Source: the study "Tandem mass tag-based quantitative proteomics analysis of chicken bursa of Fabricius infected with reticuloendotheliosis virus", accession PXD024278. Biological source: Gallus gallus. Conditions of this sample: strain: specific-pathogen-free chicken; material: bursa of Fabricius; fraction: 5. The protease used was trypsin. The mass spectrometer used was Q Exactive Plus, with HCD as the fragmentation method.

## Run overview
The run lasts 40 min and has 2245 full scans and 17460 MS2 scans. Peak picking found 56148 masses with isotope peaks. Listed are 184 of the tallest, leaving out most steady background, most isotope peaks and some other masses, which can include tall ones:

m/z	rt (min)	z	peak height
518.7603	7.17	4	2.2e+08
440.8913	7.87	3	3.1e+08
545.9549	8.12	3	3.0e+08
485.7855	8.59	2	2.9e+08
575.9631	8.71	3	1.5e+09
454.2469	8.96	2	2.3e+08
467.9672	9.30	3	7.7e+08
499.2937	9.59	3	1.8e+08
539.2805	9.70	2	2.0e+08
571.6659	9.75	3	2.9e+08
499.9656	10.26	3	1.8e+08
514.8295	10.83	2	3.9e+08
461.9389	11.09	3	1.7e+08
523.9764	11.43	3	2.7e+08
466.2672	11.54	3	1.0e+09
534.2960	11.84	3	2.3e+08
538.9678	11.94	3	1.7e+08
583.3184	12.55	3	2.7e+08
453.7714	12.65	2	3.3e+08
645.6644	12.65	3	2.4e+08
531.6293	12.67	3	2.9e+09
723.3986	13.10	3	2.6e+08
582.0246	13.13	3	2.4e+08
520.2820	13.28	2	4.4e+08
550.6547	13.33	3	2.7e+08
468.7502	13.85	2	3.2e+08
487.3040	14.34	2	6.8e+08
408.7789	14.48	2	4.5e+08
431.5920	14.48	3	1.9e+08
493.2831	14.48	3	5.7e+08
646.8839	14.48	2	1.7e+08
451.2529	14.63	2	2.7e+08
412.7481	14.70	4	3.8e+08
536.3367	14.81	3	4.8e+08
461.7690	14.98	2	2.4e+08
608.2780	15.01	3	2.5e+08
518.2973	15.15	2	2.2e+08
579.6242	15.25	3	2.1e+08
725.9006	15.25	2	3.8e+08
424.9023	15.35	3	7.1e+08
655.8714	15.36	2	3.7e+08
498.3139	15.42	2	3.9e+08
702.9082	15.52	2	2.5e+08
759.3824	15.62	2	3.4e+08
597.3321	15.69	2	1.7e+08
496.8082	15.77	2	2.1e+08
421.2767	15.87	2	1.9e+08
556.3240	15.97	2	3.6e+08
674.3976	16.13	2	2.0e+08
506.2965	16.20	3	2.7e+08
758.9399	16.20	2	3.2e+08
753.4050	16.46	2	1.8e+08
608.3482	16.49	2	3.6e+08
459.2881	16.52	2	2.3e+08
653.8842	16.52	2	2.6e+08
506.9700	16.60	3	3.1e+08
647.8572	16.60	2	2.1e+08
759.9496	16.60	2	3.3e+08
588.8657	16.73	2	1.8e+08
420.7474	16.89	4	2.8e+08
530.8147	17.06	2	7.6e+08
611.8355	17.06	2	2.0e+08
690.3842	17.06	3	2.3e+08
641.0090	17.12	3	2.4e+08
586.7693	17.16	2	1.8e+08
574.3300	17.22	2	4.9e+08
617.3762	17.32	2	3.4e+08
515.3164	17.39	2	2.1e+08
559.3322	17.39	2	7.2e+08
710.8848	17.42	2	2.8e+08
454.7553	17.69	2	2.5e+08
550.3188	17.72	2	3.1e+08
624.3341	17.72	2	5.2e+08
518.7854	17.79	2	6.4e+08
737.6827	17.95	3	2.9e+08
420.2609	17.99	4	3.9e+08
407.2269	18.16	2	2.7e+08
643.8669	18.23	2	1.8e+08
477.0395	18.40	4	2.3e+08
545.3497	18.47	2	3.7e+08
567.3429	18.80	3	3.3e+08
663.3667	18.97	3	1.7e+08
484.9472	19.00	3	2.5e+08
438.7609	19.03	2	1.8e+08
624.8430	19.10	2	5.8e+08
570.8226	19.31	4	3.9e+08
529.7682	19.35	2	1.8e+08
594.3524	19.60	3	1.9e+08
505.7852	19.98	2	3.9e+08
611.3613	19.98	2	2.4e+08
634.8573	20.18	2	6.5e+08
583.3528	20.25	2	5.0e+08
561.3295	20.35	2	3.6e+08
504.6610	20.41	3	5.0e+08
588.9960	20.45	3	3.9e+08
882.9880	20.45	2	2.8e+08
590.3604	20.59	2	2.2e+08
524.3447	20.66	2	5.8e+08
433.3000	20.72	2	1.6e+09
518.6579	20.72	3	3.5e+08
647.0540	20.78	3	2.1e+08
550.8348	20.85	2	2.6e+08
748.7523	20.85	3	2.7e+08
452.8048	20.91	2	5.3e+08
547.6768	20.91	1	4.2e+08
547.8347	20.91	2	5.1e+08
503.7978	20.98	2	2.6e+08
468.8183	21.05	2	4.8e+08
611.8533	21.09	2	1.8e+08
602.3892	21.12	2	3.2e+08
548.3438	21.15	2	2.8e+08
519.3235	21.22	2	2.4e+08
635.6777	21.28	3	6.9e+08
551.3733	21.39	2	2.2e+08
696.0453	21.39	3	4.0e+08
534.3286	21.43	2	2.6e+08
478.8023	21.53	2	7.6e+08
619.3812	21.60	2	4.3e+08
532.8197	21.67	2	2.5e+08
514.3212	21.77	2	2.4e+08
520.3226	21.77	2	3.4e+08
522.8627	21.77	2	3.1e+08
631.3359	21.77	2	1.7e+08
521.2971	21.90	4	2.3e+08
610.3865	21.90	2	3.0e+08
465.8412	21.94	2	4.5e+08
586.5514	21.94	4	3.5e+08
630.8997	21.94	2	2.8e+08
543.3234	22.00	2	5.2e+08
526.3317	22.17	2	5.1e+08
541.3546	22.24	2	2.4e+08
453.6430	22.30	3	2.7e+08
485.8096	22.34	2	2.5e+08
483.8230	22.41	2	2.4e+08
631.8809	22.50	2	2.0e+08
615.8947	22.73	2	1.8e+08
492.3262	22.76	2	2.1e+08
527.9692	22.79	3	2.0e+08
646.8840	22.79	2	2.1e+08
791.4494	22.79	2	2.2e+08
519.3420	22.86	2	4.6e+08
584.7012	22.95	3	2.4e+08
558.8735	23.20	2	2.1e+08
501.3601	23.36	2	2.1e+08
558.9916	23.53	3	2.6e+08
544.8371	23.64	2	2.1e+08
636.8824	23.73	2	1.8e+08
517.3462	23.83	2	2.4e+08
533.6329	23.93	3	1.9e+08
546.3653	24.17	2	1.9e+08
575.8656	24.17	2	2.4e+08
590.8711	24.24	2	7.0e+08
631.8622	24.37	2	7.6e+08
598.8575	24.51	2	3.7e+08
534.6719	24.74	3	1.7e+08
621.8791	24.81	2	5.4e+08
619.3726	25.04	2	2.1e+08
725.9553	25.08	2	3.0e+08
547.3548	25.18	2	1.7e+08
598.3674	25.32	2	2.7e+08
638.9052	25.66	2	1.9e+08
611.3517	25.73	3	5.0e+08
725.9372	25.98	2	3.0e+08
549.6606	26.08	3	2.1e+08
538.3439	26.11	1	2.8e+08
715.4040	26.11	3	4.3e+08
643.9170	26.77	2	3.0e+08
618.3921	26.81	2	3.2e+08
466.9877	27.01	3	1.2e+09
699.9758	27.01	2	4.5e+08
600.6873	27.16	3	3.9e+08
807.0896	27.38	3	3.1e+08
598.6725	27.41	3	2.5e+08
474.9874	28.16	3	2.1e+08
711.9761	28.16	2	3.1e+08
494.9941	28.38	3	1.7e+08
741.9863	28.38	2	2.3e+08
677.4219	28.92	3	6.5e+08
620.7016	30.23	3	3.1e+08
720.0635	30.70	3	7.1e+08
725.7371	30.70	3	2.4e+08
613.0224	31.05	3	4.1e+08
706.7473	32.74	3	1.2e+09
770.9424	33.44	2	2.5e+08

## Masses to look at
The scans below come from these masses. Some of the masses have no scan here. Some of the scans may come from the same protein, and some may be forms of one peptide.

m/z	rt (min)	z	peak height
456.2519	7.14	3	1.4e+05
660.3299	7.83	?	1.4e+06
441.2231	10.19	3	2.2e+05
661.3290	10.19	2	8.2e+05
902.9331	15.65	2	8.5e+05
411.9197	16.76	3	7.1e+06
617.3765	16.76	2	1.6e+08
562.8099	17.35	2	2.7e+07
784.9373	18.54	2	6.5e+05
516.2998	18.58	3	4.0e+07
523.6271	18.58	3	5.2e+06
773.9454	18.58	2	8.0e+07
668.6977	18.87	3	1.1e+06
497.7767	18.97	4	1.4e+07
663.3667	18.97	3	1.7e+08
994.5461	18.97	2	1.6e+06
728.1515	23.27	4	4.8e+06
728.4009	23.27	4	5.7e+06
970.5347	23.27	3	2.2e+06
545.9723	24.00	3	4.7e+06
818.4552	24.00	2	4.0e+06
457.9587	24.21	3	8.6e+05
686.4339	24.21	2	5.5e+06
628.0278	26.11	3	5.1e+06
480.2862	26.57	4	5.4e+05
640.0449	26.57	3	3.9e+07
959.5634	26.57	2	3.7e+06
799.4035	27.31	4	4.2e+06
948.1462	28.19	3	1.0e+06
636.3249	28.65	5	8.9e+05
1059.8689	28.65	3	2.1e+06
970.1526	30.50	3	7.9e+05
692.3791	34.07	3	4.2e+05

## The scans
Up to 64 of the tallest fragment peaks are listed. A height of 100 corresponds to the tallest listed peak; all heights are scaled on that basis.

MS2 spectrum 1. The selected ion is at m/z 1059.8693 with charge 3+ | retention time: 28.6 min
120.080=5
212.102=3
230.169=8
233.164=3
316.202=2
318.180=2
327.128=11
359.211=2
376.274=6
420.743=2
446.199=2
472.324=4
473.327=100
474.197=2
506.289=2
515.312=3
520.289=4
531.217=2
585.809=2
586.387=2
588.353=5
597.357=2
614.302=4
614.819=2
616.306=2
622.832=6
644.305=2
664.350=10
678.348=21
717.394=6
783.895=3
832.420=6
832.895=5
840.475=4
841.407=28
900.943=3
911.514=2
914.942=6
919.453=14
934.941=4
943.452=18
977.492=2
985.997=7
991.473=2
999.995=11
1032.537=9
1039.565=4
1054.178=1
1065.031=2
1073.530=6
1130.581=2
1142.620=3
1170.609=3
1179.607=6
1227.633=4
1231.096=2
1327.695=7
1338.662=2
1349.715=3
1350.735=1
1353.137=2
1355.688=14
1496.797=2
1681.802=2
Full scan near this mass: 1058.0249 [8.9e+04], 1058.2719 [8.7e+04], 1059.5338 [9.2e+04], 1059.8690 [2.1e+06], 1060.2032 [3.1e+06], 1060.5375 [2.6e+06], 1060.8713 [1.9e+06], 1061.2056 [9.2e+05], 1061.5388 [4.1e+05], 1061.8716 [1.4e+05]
Candidates, best first:
1) [TMT6plex]-ERVPEAQMGQPNDFGLFLSDEDPK[TMT6plex]	almost certain, 99%
From: Talin-1 (TLN1, P54939)
Labelled peaks:
376.274 y1
473.327 y2
588.353 y3
717.394 y4
832.420 y5
919.453 y6
1032.537 y7
1179.607 y8
1349.715 y10
359.211 b1
515.312 b2
840.475 b5
420.743 b5^2+
911.514 b6
1039.565 b7
520.289 b7^2+
1170.609 b8
585.809 b8^2+
1227.633 b9
1355.688 b10
678.348 b10^2+
783.895 b12^2+
1681.802 b13
841.407 b13^2+
914.942 b14^2+
943.452 b15^2+
999.995 b16^2+
1073.530 b17^2+
1231.096 b20^2+
1353.137 b22^2+
597.357 b3-NH3
1338.662 b10-NH3
832.895 b13-NH3^2+
934.941 b15-NH3^2+
991.473 b16-NH3^2+
586.387 a3
1142.620 a8
1327.695 a10
212.102 internal PN
318.180 internal FGL
327.128 internal PND
474.197 internal PNDF
531.217 internal PNDFG
644.305 internal PNDFGL
120.080 immonium F
230.169 whole tag

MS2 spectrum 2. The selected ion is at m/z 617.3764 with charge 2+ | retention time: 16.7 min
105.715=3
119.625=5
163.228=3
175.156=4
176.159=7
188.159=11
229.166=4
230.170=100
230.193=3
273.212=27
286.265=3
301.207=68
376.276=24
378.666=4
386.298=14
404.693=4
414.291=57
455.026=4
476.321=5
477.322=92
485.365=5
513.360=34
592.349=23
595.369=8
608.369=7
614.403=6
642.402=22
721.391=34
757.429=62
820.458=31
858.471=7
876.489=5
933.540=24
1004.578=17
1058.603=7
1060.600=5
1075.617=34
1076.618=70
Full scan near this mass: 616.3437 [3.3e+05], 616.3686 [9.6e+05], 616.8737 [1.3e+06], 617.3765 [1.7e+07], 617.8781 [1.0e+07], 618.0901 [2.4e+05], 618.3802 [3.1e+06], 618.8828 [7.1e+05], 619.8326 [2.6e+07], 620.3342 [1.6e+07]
Candidates, best first:
1) [TMT6plex]-ALVEDTK[TMT6plex]	almost certain, 99%
From: Talin-1 (TLN1, P54939)
Labelled peaks:
376.276 y1
477.322 y2
592.349 y3
721.391 y4
820.458 y5
933.540 y6
301.207 b1
414.291 b2
513.360 b3
642.402 b4
757.429 b5
858.471 b6
273.212 a1
386.298 a2
485.365 a3
614.403 a4
608.369 p-H2O^2+
230.170 whole tag

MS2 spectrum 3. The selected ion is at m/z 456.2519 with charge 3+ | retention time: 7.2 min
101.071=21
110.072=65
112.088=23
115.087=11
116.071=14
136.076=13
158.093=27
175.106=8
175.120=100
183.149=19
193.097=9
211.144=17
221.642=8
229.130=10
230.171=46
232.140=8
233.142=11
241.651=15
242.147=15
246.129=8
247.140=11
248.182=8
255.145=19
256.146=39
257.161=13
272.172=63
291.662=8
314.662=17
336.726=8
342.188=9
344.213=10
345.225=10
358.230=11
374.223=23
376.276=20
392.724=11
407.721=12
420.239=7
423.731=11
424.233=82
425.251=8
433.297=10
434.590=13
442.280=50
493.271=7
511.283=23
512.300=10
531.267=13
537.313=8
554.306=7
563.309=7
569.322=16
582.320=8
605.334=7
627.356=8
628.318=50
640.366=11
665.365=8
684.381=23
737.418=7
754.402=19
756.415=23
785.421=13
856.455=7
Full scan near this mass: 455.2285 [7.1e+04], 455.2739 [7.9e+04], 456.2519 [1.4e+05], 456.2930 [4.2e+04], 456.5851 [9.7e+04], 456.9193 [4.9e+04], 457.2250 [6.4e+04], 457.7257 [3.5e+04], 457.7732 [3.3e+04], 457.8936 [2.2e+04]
Candidates, best first:
1) [TMT6plex]-QH[Oxidation]ATGGQPIGR	more likely than not, 70%
From: Talin-1 (TLN1, P54939), if the peptide is right
Labelled peaks:
175.120 y1
232.140 y2
345.225 y3
442.280 y4
221.642 y4^2+
627.356 y6
684.381 y7
785.421 y8
856.455 y9
358.230 b1
511.283 b2
256.146 b2^2+
582.320 b3
291.662 b3^2+
342.188 b4^2+
158.093 y1-NH3
425.251 y4-NH3
493.271 b2-H2O
247.140 b2-H2O^2+
665.365 b4-H2O
101.071 immonium Q
110.072 immonium H
112.088 immonium R-NH3
230.171 whole tag

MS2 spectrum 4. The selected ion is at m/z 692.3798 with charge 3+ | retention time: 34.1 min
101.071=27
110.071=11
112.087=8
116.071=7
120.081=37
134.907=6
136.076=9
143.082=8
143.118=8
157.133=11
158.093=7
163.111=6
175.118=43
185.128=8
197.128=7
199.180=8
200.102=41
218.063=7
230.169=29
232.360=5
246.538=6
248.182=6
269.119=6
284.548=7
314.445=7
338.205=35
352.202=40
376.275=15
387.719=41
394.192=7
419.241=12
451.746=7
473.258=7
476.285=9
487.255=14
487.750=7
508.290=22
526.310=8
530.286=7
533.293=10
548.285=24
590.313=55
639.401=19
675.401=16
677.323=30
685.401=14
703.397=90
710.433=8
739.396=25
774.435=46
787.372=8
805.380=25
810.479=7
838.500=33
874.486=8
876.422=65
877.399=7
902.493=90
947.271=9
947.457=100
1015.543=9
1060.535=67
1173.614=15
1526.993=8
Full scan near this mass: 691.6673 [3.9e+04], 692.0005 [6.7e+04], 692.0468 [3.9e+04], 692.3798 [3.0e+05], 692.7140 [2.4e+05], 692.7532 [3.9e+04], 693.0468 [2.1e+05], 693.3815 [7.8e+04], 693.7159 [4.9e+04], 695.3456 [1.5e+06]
Candidates, best first:
1) [TMT6plex]-M[Oxidation]VGGIAQIIAAQEEMLR	almost certain, 99%
From: Talin-1 (TLN1, P54939)
Labelled peaks:
175.118 y1
419.241 y3
548.285 y4
677.323 y5
805.380 y6
876.422 y7
947.457 y8
1060.535 y9
1173.614 y10
533.293 b3
590.313 b4
703.397 b5
774.435 b6
902.493 b7
158.093 y1-NH3
787.372 y6-H2O
394.192 y6-H2O^2+
639.401 b5-CH4SO
710.433 b6-CH4SO
675.401 a5
143.082 internal AA
157.133 internal IA-CO
185.128 internal IA
200.102 internal AQ
101.071 immonium Q
112.087 immonium R-NH3
230.169 whole tag

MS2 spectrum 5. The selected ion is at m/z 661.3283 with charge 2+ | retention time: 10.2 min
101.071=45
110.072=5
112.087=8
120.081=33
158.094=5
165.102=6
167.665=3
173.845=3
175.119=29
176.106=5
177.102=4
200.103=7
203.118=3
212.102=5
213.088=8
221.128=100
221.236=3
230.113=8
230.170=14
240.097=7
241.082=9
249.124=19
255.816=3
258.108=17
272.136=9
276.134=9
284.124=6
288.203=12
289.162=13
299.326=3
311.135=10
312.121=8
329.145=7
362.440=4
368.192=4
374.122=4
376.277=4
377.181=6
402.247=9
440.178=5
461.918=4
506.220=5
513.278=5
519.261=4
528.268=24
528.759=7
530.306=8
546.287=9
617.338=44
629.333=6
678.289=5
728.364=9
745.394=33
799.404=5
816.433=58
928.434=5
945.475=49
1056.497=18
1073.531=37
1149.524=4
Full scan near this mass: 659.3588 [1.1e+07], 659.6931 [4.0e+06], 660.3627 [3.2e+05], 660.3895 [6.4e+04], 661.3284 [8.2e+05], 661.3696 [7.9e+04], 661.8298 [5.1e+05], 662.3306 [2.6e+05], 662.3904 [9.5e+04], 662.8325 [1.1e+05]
Candidates, best first:
1) TFQEAQSQLNR	almost certain, 99%
From: Talin-1 (TLN1, P54939)
Labelled peaks:
175.119 y1
289.162 y2
402.247 y3
530.306 y4
617.338 y5
745.394 y6
816.433 y7
945.475 y8
1073.531 y9
249.124 b2
377.181 b3
506.220 b4
158.094 y1-NH3
272.136 y2-NH3
513.278 y4-NH3
728.364 y6-NH3
799.404 y7-NH3
1056.497 y9-NH3
528.268 y9-H2O^2+
528.759 y9-NH3^2+
221.128 a2
200.103 internal AQ
230.113 internal QE-CO
240.097 internal QE-H2O
258.108 internal QE
276.134 internal FQ
311.135 internal QEA-H2O
329.145 internal QEA
101.071 immonium Q
112.087 immonium R-NH3
120.081 immonium F

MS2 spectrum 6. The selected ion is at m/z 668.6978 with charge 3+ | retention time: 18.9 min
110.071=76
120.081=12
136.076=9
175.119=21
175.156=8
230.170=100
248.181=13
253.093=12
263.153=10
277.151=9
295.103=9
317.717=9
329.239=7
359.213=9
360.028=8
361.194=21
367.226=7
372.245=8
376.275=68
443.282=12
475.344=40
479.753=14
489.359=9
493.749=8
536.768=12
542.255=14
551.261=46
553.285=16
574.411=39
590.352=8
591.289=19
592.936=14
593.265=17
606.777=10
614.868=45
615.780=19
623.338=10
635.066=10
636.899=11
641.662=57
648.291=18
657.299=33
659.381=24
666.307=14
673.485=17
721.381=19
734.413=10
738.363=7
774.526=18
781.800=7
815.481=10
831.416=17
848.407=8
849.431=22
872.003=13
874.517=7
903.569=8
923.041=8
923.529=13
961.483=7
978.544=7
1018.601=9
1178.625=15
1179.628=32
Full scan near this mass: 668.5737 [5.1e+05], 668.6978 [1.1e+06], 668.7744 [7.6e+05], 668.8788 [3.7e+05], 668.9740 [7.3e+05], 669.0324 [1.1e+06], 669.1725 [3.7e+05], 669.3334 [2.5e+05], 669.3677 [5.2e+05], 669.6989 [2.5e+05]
Candidates, best first: not identified

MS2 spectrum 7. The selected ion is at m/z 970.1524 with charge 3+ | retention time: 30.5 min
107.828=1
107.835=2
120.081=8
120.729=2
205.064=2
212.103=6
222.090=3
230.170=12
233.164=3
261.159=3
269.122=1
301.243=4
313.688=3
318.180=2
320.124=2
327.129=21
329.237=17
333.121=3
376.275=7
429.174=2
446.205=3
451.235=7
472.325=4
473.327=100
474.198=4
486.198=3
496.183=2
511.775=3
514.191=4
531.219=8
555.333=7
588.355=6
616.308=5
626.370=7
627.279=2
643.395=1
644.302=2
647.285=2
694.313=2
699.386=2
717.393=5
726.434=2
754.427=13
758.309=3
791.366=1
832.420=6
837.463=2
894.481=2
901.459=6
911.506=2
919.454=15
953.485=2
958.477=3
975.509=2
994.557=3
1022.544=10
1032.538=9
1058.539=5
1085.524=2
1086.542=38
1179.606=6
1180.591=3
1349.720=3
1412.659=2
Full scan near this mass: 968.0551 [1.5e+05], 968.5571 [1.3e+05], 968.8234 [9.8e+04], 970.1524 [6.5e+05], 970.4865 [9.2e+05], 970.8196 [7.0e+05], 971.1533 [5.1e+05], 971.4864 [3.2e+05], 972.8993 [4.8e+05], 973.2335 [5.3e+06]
Against scan 1, this peptide measures about 269.15 Da lighter. Shared peaks include that scan's y2, y3, y4, y5, y6, y7, y8 and y10. Moved by the same mass: scan 1's b8 to 901.459 (b6 here), b9 to 958.477 (b7 here), b10 to 1086.542 (b8 here), b13 to 1412.659 (b11 here).
Candidates, best first:
1) [TMT6plex]-VPEAQM[Oxidation]GQPNDFGLFLSDEDPK[TMT6plex]	almost certain, 99%
From: Talin-1 (TLN1, P54939)
Labelled peaks:
376.275 y1
473.327 y2
588.355 y3
717.393 y4
832.420 y5
919.454 y6
1032.538 y7
1179.606 y8
1349.720 y10
329.237 b1
555.333 b3
626.370 b4
754.427 b5
901.459 b6
958.477 b7
1086.542 b8
1412.659 b11
699.386 y4-H2O
837.463 b6-CH4SO
894.481 b7-CH4SO
1022.544 b8-CH4SO
301.243 a1
726.434 a5
205.064 internal M[Oxidation]G
212.103 internal PN
233.164 internal LF-CO
261.159 internal LF
318.180 internal FGL
320.124 internal DFG
327.129 internal PND
333.121 internal QM[Oxidation]G
474.198 internal PNDF
531.219 internal PNDFG
644.302 internal PNDFGL
120.081 immonium F
230.170 whole tag

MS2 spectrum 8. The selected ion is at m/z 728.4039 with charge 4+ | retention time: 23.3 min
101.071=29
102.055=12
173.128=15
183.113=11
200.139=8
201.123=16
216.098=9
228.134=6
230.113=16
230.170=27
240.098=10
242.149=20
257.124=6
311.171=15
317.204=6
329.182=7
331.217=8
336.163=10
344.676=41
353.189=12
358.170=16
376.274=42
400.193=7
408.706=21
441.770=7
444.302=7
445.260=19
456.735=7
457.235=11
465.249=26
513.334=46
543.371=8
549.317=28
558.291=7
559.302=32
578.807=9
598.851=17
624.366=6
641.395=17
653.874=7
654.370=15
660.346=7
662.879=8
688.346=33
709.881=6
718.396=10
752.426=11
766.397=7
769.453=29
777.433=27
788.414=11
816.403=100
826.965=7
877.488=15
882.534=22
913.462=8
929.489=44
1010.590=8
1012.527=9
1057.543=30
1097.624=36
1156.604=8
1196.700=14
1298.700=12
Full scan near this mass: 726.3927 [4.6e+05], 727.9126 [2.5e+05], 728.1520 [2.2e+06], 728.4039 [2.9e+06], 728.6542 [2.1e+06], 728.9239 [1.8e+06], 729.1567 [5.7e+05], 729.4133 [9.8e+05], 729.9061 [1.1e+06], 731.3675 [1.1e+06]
Candidates, best first:
1) [TMT6plex]-SQNEQLQVTVTQQVSQIQQHK[TMT6plex] picked at isotope +1	almost certain, 99%
From: General vesicular transport factor p115 (USO1, A0A8V0XD01)
Labelled peaks:
376.274 y1
513.334 y2
641.395 y3
769.453 y4
882.534 y5
441.770 y5^2+
1010.590 y6
1097.624 y7
549.317 y7^2+
1196.700 y8
598.851 y8^2+
662.879 y9^2+
777.433 y11^2+
826.965 y12^2+
877.488 y13^2+
317.204 b1
445.260 b2
559.302 b3
688.346 b4
816.403 b5
929.489 b6
1057.543 b7
1156.604 b8
624.366 y3-NH3
752.426 y4-NH3
653.874 y9-H2O^2+
654.370 y9-NH3^2+
718.396 y10-NH3^2+
660.346 a4
788.414 a5
173.128 internal VT-CO
183.113 internal VT-H2O
200.139 internal QV-CO
201.123 internal VT
216.098 internal SQ
228.134 internal QV
230.113 internal TQ
242.149 internal QL
257.124 internal QQ
311.171 internal QVT-H2O
329.182 internal QVT
358.170 internal TQQ
101.071 immonium Q
102.055 immonium E
230.170 whole tag

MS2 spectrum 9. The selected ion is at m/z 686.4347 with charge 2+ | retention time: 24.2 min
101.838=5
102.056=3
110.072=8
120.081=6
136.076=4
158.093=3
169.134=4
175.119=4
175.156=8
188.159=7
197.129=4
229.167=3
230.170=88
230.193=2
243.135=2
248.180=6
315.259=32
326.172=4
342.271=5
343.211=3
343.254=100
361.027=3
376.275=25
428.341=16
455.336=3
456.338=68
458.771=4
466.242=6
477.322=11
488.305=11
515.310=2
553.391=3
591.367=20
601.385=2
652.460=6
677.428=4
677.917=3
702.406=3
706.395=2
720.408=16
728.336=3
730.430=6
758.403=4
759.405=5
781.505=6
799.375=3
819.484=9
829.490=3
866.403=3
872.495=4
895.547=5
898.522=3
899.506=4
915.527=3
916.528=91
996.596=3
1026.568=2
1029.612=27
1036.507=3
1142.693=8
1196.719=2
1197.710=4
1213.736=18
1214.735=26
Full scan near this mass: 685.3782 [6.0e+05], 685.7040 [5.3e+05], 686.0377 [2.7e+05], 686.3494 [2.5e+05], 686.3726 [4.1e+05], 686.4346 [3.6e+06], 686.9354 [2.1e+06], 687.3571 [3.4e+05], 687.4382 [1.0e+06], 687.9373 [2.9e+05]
Candidates, best first:
1) [TMT6plex]-LLPVENTK[TMT6plex]	almost certain, 99%
From: Cell division cycle associated 2 (CDCA2, A0A3Q3AKP0)
Labelled peaks:
376.275 y1
477.322 y2
591.367 y3
720.408 y4
819.484 y5
916.528 y6
458.771 y6^2+
1029.612 y7
515.310 y7^2+
343.254 b1
456.338 b2
553.391 b3
652.460 b4
781.505 b5
895.547 b6
996.596 b7
702.406 y4-H2O
898.522 y6-H2O
899.506 y6-NH3
315.259 a1
428.341 a2
677.428 p-H2O^2+
677.917 p-NH3^2+
169.134 internal PV-CO
197.129 internal PV
326.172 internal PVE
102.056 immonium E
230.170 whole tag

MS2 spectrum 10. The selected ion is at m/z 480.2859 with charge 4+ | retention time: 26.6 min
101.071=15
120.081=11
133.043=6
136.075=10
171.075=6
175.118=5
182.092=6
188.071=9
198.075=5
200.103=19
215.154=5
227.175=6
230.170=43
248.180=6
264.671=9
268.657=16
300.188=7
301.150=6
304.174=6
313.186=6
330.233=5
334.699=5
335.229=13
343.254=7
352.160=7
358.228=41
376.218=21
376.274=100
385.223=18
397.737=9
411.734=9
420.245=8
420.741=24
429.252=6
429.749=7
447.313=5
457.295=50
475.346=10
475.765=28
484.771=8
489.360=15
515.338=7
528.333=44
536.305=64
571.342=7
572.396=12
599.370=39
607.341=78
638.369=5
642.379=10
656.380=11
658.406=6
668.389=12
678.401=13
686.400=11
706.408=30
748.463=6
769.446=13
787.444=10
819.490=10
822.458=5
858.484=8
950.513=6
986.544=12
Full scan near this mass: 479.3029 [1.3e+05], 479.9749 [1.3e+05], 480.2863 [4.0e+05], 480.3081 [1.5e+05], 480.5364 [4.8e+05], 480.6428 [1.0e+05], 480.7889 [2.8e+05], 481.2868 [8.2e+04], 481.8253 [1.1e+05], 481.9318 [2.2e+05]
Candidates, best first:
1) [TMT6plex]-QVAASTAQLLVAC[Carbamidomethyl]K[TMT6plex]	almost certain, 99%
From: Talin-1 (TLN1, P54939)
Labelled peaks:
376.274 y1
536.305 y2
268.657 y2^2+
607.341 y3
304.174 y3^2+
706.408 y4
819.490 y5
358.228 b1
457.295 b2
528.333 b3
599.370 b4
686.400 b5
787.444 b6
858.484 b7
986.544 b8
668.389 b5-H2O
330.233 a1
658.406 a5
200.103 internal AQ
227.175 internal LL
301.150 internal TAQ
313.186 internal AQL
101.071 immonium Q
133.043 immonium C(cam)
230.170 whole tag

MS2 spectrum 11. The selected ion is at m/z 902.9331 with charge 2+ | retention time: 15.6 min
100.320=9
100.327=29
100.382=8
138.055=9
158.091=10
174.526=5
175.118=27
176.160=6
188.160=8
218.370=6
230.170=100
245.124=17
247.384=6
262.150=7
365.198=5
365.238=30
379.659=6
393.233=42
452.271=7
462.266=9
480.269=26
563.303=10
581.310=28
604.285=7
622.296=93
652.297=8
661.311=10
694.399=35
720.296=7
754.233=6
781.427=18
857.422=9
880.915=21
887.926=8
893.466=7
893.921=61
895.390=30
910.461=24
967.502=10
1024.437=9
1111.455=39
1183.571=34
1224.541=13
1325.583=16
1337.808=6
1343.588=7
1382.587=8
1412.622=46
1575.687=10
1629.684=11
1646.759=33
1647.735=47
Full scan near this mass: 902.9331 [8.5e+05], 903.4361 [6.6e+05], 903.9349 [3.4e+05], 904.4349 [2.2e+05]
Candidates, best first:
1) [TMT6plex]-YSTISEGTDC[Carbamidomethyl]SISR	almost certain, 99%
From: Cell division cycle associated 2 (CDCA2, A0A3Q3AKP0)
Labelled peaks:
175.118 y1
262.150 y2
462.266 y4
622.296 y5
895.390 y8
1024.437 y9
1111.455 y10
1224.541 y11
1325.583 y12
1412.622 y13
393.233 b1
480.269 b2
581.310 b3
694.399 b4
781.427 b5
910.461 b6
967.502 b7
1183.571 b9
1343.588 b10
158.091 y1-NH3
245.124 y2-NH3
604.285 y5-H2O
720.296 y6-NH3
563.303 b3-H2O
365.238 a1
452.271 a2
893.921 p-H2O^2+
230.170 whole tag

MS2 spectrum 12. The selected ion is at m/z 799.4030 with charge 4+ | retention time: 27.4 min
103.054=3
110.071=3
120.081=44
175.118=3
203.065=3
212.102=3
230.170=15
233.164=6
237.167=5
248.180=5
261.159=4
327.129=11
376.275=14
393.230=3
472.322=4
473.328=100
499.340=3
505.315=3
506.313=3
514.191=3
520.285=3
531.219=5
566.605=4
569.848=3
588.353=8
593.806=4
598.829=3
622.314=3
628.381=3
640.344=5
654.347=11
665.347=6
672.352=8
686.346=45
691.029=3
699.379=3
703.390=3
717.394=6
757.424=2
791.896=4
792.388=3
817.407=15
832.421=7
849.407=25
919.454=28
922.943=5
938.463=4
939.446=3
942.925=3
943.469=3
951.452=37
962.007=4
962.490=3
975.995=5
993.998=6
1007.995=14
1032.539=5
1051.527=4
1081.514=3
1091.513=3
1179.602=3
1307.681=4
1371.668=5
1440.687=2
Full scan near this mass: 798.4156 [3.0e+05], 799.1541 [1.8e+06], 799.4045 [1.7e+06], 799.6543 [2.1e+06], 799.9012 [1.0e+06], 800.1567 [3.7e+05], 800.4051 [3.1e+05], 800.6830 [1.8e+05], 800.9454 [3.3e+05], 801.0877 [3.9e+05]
Candidates, best first:
1) [TMT6plex]-ERVPEAQM[Oxidation]GQPNDFGLFLSDEDPK[TMT6plex] picked at isotope +1	almost certain, 98%
From: Talin-1 (TLN1, P54939)
Labelled peaks:
376.275 y1
473.328 y2
237.167 y2^2+
588.353 y3
717.394 y4
832.421 y5
919.454 y6
1032.539 y7
1179.602 y8
520.285 b7^2+
593.806 b8^2+
622.314 b9^2+
686.346 b10^2+
791.896 b12^2+
849.407 b13^2+
922.943 b14^2+
951.452 b15^2+
1007.995 b16^2+
699.379 y4-H2O
1307.681 b10-CH4SO
203.065 internal SD
212.102 internal PN
233.164 internal LF-CO
261.159 internal LF
327.129 internal PND
531.219 internal PNDFG
120.081 immonium F
230.170 whole tag

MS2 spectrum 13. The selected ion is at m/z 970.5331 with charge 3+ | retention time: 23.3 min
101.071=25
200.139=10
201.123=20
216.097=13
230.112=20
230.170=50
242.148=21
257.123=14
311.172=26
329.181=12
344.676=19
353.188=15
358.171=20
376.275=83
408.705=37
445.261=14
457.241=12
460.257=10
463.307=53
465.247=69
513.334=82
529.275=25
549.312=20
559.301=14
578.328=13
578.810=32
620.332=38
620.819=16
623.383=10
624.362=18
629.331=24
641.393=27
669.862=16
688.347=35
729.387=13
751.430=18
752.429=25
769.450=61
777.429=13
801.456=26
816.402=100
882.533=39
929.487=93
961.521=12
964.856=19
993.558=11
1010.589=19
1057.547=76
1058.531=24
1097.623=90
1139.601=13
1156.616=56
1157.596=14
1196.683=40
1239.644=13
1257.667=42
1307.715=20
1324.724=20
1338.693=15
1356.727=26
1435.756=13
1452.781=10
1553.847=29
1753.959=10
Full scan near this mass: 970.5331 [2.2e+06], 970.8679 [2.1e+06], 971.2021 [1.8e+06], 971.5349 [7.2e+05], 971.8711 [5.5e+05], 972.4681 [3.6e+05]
Candidates, best first:
1) [TMT6plex]-SQNEQLQVTVTQQVSQIQQHK[TMT6plex]	almost certain, 99%
From: General vesicular transport factor p115 (USO1, A0A8V0XD01)
Labelled peaks:
376.275 y1
513.334 y2
641.393 y3
769.450 y4
882.533 y5
1010.589 y6
1097.623 y7
549.312 y7^2+
1196.683 y8
1553.847 y11
777.429 y11^2+
1753.959 y13
445.261 b2
559.301 b3
688.347 b4
816.402 b5
929.487 b6
1057.547 b7
1156.616 b8
1257.667 b9
1356.727 b10
623.383 y3-H2O
624.362 y3-NH3
752.429 y4-NH3
993.558 y6-NH3
1307.715 y9-NH3
1139.601 b8-NH3
1239.644 b9-H2O
964.856 p-NH3^3+
201.123 internal VT
216.097 internal SQ
230.112 internal TQ
242.148 internal QL
257.123 internal QQ
311.172 internal QVT-H2O
329.181 internal QVT
358.171 internal TQQ
457.241 internal VTQQ
101.071 immonium Q
230.170 whole tag

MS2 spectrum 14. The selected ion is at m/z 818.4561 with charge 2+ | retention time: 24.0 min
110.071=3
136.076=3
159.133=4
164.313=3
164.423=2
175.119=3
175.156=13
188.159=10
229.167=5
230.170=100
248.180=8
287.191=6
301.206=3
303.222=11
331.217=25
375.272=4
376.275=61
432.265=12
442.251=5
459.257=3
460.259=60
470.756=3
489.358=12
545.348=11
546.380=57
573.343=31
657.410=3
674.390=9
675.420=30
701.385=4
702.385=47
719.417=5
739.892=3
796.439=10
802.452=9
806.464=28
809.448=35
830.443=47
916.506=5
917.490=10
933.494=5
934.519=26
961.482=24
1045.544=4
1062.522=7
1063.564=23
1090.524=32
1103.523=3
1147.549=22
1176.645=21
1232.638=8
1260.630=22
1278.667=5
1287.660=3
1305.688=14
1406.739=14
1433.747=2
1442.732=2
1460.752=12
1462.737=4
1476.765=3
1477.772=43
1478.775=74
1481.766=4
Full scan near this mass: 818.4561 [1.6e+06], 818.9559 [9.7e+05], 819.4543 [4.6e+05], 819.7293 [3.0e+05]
Candidates, best first:
1) [TMT6plex]-TELEQMEGLK[TMT6plex]	almost certain, 99%
From: RUN and FYVE domain-containing protein 1 (RUFY1, A0A8V0YJI6)
Labelled peaks:
376.275 y1
489.358 y2
546.380 y3
675.420 y4
806.464 y5
934.519 y6
1063.564 y7
1176.645 y8
1305.688 y9
331.217 b1
460.259 b2
573.343 b3
702.385 b4
830.443 b5
961.482 b6
1090.524 b7
1147.549 b8
1260.630 b9
657.410 y4-H2O
916.506 y6-H2O
917.490 y6-NH3
1045.544 y7-H2O
442.251 b2-H2O
303.222 a1
432.265 a2
545.348 a3
674.390 a4
802.452 a5
933.494 a6
1232.638 a9
809.448 p-H2O^2+
230.170 whole tag

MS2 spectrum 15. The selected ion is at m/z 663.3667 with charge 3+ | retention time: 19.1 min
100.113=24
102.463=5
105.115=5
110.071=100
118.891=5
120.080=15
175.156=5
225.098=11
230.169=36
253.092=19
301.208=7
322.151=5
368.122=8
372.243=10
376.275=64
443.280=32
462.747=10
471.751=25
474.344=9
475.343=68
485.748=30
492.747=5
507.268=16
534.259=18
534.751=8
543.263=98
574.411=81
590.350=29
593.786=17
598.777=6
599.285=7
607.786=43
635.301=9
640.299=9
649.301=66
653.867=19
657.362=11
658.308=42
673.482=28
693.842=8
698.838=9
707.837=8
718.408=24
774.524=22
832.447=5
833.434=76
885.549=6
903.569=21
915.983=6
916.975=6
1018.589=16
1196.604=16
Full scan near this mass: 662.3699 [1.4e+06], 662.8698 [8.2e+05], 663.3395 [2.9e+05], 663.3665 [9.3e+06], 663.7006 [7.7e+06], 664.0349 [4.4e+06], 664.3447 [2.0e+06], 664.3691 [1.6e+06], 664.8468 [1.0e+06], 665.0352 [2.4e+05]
Candidates, best first:
1) [TMT6plex]-AAAFQDHDETVVVK[TMT6plex]	almost certain, 99%
From: Talin-1 (TLN1, P54939)
Labelled peaks:
376.275 y1
475.343 y2
574.411 y3
673.482 y4
774.524 y5
903.569 y6
1018.589 y7
301.208 b1
372.243 b2
443.280 b3
590.350 b4
718.408 b5
833.434 b6
485.748 b7^2+
543.263 b8^2+
607.786 b9^2+
658.308 b10^2+
707.837 b11^2+
885.549 y6-H2O
534.259 b8-H2O^2+
534.751 b8-NH3^2+
598.777 b9-H2O^2+
649.301 b10-H2O^2+
698.838 b11-H2O^2+
657.362 p-H2O^3+
225.098 internal DH-CO
253.092 internal DH
368.122 internal DHD
110.071 immonium H
120.080 immonium F
230.169 whole tag

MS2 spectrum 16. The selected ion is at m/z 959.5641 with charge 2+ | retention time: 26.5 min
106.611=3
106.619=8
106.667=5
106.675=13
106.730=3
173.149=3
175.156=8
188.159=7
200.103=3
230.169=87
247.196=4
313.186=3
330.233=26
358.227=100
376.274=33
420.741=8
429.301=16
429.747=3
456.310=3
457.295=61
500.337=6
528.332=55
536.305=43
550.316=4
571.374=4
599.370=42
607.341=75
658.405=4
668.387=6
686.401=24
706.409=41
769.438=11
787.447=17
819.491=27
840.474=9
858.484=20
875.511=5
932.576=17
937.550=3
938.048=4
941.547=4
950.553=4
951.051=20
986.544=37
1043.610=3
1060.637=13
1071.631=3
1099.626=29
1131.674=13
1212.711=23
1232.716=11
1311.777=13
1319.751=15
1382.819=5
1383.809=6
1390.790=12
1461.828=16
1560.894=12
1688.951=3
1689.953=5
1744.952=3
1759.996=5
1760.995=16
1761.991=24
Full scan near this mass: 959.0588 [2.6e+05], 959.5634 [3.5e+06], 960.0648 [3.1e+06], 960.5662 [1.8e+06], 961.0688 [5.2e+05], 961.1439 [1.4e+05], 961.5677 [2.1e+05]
Same neutral mass as scan 10, in a different charge state and at about the same time. Shared peaks include scan 10's b6, b7, b8, y1, y2, y3, y4 and y5.
Candidates, best first:
1) [TMT6plex]-QVAASTAQLLVAC[Carbamidomethyl]K[TMT6plex]	almost certain, 99%
From: Talin-1 (TLN1, P54939)
Labelled peaks:
376.274 y1
536.305 y2
607.341 y3
706.409 y4
819.491 y5
932.576 y6
1060.637 y7
1131.674 y8
1232.716 y9
1319.751 y10
1390.790 y11
1461.828 y12
1560.894 y13
358.227 b1
457.295 b2
528.332 b3
599.370 b4
686.401 b5
787.447 b6
858.484 b7
986.544 b8
1099.626 b9
1212.711 b10
1311.777 b11
1382.819 b12
1043.610 y7-NH3
668.387 b5-H2O
769.438 b6-H2O
840.474 b7-H2O
330.233 a1
429.301 a2
500.337 a3
571.374 a4
658.405 a5
1071.631 a9
950.553 p-H2O^2+
951.051 p-NH3^2+
200.103 internal AQ
313.186 internal AQL
230.169 whole tag

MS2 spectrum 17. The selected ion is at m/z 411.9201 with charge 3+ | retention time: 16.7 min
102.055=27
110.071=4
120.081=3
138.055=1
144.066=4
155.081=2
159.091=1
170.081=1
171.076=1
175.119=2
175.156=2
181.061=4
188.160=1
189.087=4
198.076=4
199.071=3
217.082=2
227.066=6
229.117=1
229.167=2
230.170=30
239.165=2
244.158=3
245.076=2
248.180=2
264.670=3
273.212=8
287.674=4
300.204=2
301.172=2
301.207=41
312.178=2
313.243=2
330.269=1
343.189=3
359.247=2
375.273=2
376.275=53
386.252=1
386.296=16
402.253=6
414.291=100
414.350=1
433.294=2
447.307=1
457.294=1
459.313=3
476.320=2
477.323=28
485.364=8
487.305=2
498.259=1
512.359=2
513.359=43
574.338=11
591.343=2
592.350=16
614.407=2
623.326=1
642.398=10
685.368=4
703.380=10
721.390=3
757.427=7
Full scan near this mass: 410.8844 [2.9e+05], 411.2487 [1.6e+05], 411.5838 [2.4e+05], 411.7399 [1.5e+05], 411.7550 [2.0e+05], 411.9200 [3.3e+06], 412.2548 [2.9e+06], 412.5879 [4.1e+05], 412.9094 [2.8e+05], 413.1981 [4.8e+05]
Same neutral mass as scan 2, at another charge and at about the same time. Recurring here: scan 2's b2, b3, b4, b5, y1, y2, y3 and y4.
Candidates, best first:
1) [TMT6plex]-ALVEDTK[TMT6plex]	almost certain, 99%
From: Talin-1 (TLN1, P54939)
Labelled peaks:
376.275 y1
477.323 y2
239.165 y2^2+
592.350 y3
721.390 y4
301.207 b1
414.291 b2
513.359 b3
642.398 b4
757.427 b5
359.247 y1-NH3
459.313 y2-H2O
574.338 y3-H2O
287.674 y3-H2O^2+
703.380 y4-H2O
273.212 a1
386.296 a2
485.364 a3
614.407 a4
189.087 internal DT-CO
199.071 internal DT-H2O
217.082 internal DT
227.066 internal ED-H2O
229.117 internal VE
245.076 internal ED
102.055 immonium E
230.170 whole tag

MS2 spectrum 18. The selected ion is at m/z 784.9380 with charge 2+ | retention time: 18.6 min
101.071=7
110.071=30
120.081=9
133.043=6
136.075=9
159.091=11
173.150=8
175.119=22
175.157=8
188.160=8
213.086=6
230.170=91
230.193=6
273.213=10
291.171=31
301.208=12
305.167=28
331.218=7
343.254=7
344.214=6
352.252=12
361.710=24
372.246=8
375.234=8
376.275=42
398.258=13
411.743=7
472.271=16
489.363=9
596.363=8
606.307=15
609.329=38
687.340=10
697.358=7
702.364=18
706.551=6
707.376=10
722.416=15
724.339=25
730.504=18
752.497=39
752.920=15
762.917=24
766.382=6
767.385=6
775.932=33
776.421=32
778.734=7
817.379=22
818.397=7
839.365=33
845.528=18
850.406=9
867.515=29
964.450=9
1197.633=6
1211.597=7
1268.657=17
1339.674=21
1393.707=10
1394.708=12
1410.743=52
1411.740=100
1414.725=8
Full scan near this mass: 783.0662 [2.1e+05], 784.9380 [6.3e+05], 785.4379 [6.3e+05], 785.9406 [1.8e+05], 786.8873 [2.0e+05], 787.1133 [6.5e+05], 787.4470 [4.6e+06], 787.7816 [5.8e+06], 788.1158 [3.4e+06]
Candidates, best first:
1) [TMT6plex]-AATNDDQLLK[TMT6plex], carrying a sodium ion in place of a proton (+21.982 Da) at an undetermined site	highly likely, 90%
From: Talin-1 (TLN1, P54939)
Labelled peaks:
376.275 y1
489.363 y2
730.504 y4
845.528 y5
1197.633 y8
1268.657 y9
301.208 b1
372.246 b2
724.339 b5
839.365 b6
273.213 a1
775.932 p-H2O^2+
776.421 p-NH3^2+
101.071 immonium Q
230.170 whole tag

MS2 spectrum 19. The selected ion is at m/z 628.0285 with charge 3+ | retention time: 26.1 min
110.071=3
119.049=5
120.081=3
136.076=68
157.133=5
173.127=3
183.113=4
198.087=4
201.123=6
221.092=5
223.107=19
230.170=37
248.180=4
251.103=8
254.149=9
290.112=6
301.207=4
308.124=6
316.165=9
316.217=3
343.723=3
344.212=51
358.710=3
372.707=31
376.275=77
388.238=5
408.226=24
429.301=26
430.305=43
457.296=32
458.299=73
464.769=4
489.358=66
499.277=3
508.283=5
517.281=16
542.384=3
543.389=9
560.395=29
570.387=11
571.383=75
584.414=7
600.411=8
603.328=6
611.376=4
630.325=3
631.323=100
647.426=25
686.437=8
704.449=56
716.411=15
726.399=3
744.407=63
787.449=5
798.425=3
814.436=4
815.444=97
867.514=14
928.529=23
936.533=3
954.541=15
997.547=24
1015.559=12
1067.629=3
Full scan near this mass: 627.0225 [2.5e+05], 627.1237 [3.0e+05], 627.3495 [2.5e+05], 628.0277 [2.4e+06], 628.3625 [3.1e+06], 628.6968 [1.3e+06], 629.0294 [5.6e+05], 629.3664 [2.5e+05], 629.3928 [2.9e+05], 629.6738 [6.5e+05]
Candidates, best first:
1) [TMT6plex]-ASENLALSYGSALK[TMT6plex]	almost certain, 99%
From: RUN and FYVE domain-containing protein 1 (RUFY1, A0A8V0YJI6)
Labelled peaks:
376.275 y1
489.358 y2
560.395 y3
647.426 y4
704.449 y5
867.514 y6
954.541 y7
1067.629 y8
301.207 b1
388.238 b2
517.281 b3
631.323 b4
744.407 b5
815.444 b6
928.529 b7
1015.559 b8
542.384 y3-H2O
686.437 y5-H2O
343.723 y5-H2O^2+
344.212 y5-NH3^2+
936.533 y7-H2O
726.399 b5-H2O
798.425 b6-NH3
997.547 b8-H2O
603.328 a4
716.411 a5
787.449 a6
173.127 internal LS-CO
183.113 internal LS-H2O
201.123 internal LS
221.092 internal YG
223.107 internal SY-CO
251.103 internal SY
290.112 internal SYG-H2O
308.124 internal SYG
136.076 immonium Y
230.170 whole tag

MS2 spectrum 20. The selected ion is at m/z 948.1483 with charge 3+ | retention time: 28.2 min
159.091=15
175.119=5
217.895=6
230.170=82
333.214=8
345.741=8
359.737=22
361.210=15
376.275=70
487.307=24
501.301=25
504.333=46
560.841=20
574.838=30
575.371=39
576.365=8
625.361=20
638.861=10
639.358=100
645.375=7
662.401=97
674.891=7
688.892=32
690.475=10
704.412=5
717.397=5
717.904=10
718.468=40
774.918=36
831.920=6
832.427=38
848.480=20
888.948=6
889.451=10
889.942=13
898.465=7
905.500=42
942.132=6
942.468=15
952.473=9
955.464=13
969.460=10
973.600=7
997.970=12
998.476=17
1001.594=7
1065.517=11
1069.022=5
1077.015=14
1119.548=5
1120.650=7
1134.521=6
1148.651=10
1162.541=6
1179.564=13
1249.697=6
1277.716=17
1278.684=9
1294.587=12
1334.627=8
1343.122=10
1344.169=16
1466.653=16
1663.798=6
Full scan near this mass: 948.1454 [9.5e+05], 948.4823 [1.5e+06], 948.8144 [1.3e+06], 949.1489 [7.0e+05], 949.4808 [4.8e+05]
Candidates, best first:
1) [TMT6plex]-MK[TMT6plex]PWFEVGDDNC[Carbamidomethyl]GWSAQK[TMT6plex]	almost certain, 99%
From: General vesicular transport factor p115 (USO1, A0A8V0XD01)
Labelled peaks:
376.275 y1
504.333 y2
575.371 y3
662.401 y4
848.480 y5
905.500 y6
1065.517 y7
1179.564 y8
1294.587 y9
1466.653 y11
361.210 b1
718.468 b2
359.737 b2^2+
1001.594 b4
501.301 b4^2+
1148.651 b5
574.838 b5^2+
1277.716 b6
639.358 b6^2+
688.892 b7^2+
717.397 b8^2+
774.918 b9^2+
832.427 b10^2+
889.451 b11^2+
969.460 b12^2+
997.970 b13^2+
1134.521 b15^2+
487.307 y2-NH3
645.375 y4-NH3
1162.541 y8-NH3
333.214 a1
690.475 a2
973.600 a4
942.132 p-H2O^3+
942.468 p-NH3^3+
159.091 immonium W
230.170 whole tag
998.476 b13^2+ 13C

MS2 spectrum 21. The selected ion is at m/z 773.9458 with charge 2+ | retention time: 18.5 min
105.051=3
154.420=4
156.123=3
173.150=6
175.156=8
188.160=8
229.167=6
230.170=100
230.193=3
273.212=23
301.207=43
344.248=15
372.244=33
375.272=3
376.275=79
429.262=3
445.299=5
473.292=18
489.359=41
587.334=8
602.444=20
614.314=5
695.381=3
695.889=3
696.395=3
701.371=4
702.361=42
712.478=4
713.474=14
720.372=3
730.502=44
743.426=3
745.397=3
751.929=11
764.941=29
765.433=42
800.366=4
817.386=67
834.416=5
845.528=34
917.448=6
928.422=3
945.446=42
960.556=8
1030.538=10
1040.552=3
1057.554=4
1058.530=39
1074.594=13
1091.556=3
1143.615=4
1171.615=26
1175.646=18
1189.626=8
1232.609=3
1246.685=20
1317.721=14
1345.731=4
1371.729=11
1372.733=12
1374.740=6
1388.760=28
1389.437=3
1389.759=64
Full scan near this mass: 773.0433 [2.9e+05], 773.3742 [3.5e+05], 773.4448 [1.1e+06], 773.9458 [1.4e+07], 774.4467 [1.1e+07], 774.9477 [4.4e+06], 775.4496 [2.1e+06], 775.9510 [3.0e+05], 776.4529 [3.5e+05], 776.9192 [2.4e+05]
Compared with scan 18, this peptide measures about 21.98 Da lighter. Recurring here: that scan's b1, b2, y1, y2, y4 and y5. Shifted by that mass: that scan's b5 to 702.361, b6 to 817.386, y8 to 1175.646, y9 to 1246.685.
Candidates, best first:
1) [TMT6plex]-AATNDDQLLK[TMT6plex]	almost certain, 99%
From: Talin-1 (TLN1, P54939)
Labelled peaks:
376.275 y1
489.359 y2
602.444 y3
730.502 y4
845.528 y5
960.556 y6
1074.594 y7
1175.646 y8
1246.685 y9
301.207 b1
372.244 b2
473.292 b3
587.334 b4
702.361 b5
817.386 b6
945.446 b7
1058.530 b8
1171.615 b9
713.474 y4-NH3
800.366 b6-NH3
928.422 b7-NH3
273.212 a1
344.248 a2
445.299 a3
917.448 a7
1030.538 a8
1143.615 a9
764.941 p-H2O^2+
765.433 p-NH3^2+
230.170 whole tag

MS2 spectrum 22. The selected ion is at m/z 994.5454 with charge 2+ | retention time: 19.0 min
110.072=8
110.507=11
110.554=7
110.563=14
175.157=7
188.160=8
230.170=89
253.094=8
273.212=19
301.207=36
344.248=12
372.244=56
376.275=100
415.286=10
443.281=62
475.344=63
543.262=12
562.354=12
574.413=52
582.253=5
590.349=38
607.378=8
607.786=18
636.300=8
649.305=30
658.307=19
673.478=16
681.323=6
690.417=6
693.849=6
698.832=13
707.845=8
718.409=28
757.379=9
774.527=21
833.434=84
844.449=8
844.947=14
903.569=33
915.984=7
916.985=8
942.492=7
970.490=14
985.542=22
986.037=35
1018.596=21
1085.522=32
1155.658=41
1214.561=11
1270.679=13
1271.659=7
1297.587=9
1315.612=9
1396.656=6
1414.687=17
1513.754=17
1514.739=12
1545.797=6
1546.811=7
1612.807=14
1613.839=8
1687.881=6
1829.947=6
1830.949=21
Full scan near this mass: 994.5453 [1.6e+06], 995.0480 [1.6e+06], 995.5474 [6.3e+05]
Same neutral mass as scan 15, in a different charge state and at about the same time. Recurring here: that scan's b11^2+, y1, y2, y3, y4, y5, y6 and y7.
Candidates, best first:
1) [TMT6plex]-AAAFQDHDETVVVK[TMT6plex]	almost certain, 99%
From: Talin-1 (TLN1, P54939)
Labelled peaks:
376.275 y1
475.344 y2
574.413 y3
673.478 y4
774.527 y5
903.569 y6
1018.596 y7
1155.658 y8
1270.679 y9
1545.797 y11
1687.881 y13
844.449 y13^2+
301.207 b1
372.244 b2
443.281 b3
590.349 b4
718.409 b5
833.434 b6
970.490 b7
1085.522 b8
543.262 b8^2+
1214.561 b9
607.786 b9^2+
1315.612 b10
658.307 b10^2+
1414.687 b11
707.845 b11^2+
1513.754 b12
757.379 b12^2+
1612.807 b13
1297.587 b10-H2O
649.305 b10-H2O^2+
1396.656 b11-H2O
698.832 b11-H2O^2+
273.212 a1
344.248 a2
415.286 a3
562.354 a4
690.417 a5
942.492 a7
985.542 p-H2O^2+
986.037 p-NH3^2+
253.094 internal DH
110.072 immonium H
230.170 whole tag
844.947 y13^2+ 13C
1546.811 y11 13C

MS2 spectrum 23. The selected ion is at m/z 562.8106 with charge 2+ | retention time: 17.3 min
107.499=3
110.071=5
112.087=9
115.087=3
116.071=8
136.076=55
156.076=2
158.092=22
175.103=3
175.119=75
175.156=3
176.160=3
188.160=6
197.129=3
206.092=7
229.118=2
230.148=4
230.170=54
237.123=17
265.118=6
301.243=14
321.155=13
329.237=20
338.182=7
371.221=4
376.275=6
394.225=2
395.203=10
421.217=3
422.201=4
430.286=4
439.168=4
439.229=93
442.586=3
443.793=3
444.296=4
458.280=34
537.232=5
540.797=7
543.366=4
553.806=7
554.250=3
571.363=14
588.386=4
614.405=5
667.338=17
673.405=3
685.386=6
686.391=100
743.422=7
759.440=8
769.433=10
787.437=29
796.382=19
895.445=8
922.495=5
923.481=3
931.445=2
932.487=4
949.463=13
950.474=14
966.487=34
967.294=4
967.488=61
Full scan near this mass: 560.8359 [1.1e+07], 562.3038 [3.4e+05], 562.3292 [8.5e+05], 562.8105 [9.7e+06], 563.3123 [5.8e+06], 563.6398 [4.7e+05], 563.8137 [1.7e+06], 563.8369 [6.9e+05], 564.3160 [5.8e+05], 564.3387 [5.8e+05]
Candidates, best first:
1) [TMT6plex]-VELDTYR	almost certain, 99%
From: RUN and FYVE domain-containing protein 1 (RUFY1, A0A8V0YJI6)
Labelled peaks:
175.119 y1
338.182 y2
439.229 y3
554.250 y4
667.338 y5
796.382 y6
329.237 b1
458.280 b2
571.363 b3
686.391 b4
787.437 b5
158.092 y1-NH3
321.155 y2-NH3
421.217 y3-H2O
422.201 y3-NH3
537.232 y4-NH3
769.433 b5-H2O
932.487 b6-H2O
301.243 a1
430.286 a2
543.366 a3
759.440 a5
553.806 p-H2O^2+
229.118 internal LD
237.123 internal TY-CO
265.118 internal TY
112.087 immonium R-NH3
136.076 immonium Y
230.170 whole tag

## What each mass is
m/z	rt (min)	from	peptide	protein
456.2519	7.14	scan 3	[TMT6plex]-QH[Oxidation]ATGGQPIGR (uncertain)	TLN1, if the peptide is right
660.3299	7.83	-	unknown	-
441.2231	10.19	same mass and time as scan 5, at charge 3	TFQEAQSQLNR	TLN1
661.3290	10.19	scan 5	TFQEAQSQLNR	TLN1
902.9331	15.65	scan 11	[TMT6plex]-YSTISEGTDC[Carbamidomethyl]SISR	CDCA2
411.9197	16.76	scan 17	[TMT6plex]-ALVEDTK[TMT6plex]	TLN1
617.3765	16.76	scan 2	[TMT6plex]-ALVEDTK[TMT6plex]	TLN1
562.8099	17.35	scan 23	[TMT6plex]-VELDTYR	RUFY1
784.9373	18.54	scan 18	[TMT6plex]-AATNDDQLLK[TMT6plex] + a sodium ion in place of a proton (+21.982 Da) (site open)	TLN1
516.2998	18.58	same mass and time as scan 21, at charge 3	[TMT6plex]-AATNDDQLLK[TMT6plex]	TLN1
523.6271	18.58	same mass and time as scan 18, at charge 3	[TMT6plex]-AATNDDQLLK[TMT6plex] + a sodium ion in place of a proton (+21.982 Da) (site open)	TLN1
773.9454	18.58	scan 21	[TMT6plex]-AATNDDQLLK[TMT6plex]	TLN1
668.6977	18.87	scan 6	unknown	-
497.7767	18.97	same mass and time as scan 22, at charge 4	[TMT6plex]-AAAFQDHDETVVVK[TMT6plex]	TLN1
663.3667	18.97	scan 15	[TMT6plex]-AAAFQDHDETVVVK[TMT6plex]	TLN1
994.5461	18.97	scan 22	[TMT6plex]-AAAFQDHDETVVVK[TMT6plex]	TLN1
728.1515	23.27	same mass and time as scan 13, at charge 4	[TMT6plex]-SQNEQLQVTVTQQVSQIQQHK[TMT6plex]	USO1
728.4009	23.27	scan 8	[TMT6plex]-SQNEQLQVTVTQQVSQIQQHK[TMT6plex] picked at isotope +1	USO1
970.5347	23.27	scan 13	[TMT6plex]-SQNEQLQVTVTQQVSQIQQHK[TMT6plex]	USO1
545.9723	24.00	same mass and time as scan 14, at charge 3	[TMT6plex]-TELEQMEGLK[TMT6plex]	RUFY1
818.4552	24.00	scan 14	[TMT6plex]-TELEQMEGLK[TMT6plex]	RUFY1
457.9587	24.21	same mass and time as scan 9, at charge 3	[TMT6plex]-LLPVENTK[TMT6plex]	CDCA2
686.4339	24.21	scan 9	[TMT6plex]-LLPVENTK[TMT6plex]	CDCA2
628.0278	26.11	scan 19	[TMT6plex]-ASENLALSYGSALK[TMT6plex]	RUFY1
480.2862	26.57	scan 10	[TMT6plex]-QVAASTAQLLVAC[Carbamidomethyl]K[TMT6plex]	TLN1
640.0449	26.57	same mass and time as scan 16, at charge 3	[TMT6plex]-QVAASTAQLLVAC[Carbamidomethyl]K[TMT6plex]	TLN1
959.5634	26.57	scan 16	[TMT6plex]-QVAASTAQLLVAC[Carbamidomethyl]K[TMT6plex]	TLN1
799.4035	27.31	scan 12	[TMT6plex]-ERVPEAQM[Oxidation]GQPNDFGLFLSDEDPK[TMT6plex] picked at isotope +1	TLN1
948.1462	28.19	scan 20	[TMT6plex]-MK[TMT6plex]PWFEVGDDNC[Carbamidomethyl]GWSAQK[TMT6plex]	USO1
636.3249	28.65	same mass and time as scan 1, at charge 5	[TMT6plex]-ERVPEAQMGQPNDFGLFLSDEDPK[TMT6plex]	TLN1
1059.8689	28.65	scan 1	[TMT6plex]-ERVPEAQMGQPNDFGLFLSDEDPK[TMT6plex]	TLN1
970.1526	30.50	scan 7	[TMT6plex]-VPEAQM[Oxidation]GQPNDFGLFLSDEDPK[TMT6plex]	TLN1
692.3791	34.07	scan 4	[TMT6plex]-M[Oxidation]VGGIAQIIAAQEEMLR	TLN1

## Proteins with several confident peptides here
- Scans 1, 2, 4, 5, 7, 10, 12, 15, 16, 17, 18, 21 and 22: 8 peptides of Talin-1 (TLN1, P54939). These scans cover residues 34-57, 756-765, 1233-1243, 2024-2030, 2429-2442, 2476-2489 and 2492-2508 of its 2541 residues. Scan 3 may belong here too.
- Scans 8, 13 and 20: 2 peptides of General vesicular transport factor p115 (USO1, A0A8V0XD01). These scans cover residues 264-281 and 690-710 of its 963 residues.
- Scans 9 and 11: 2 peptides of Cell division cycle associated 2 (CDCA2, A0A3Q3AKP0). These scans cover residues 407-414 and 434-447 of its 872 residues.
- Scans 14, 19 and 23: 3 peptides of RUN and FYVE domain-containing protein 1 (RUFY1, A0A8V0YJI6). These scans cover residues 55-68, 382-388 and 575-584 of its 706 residues.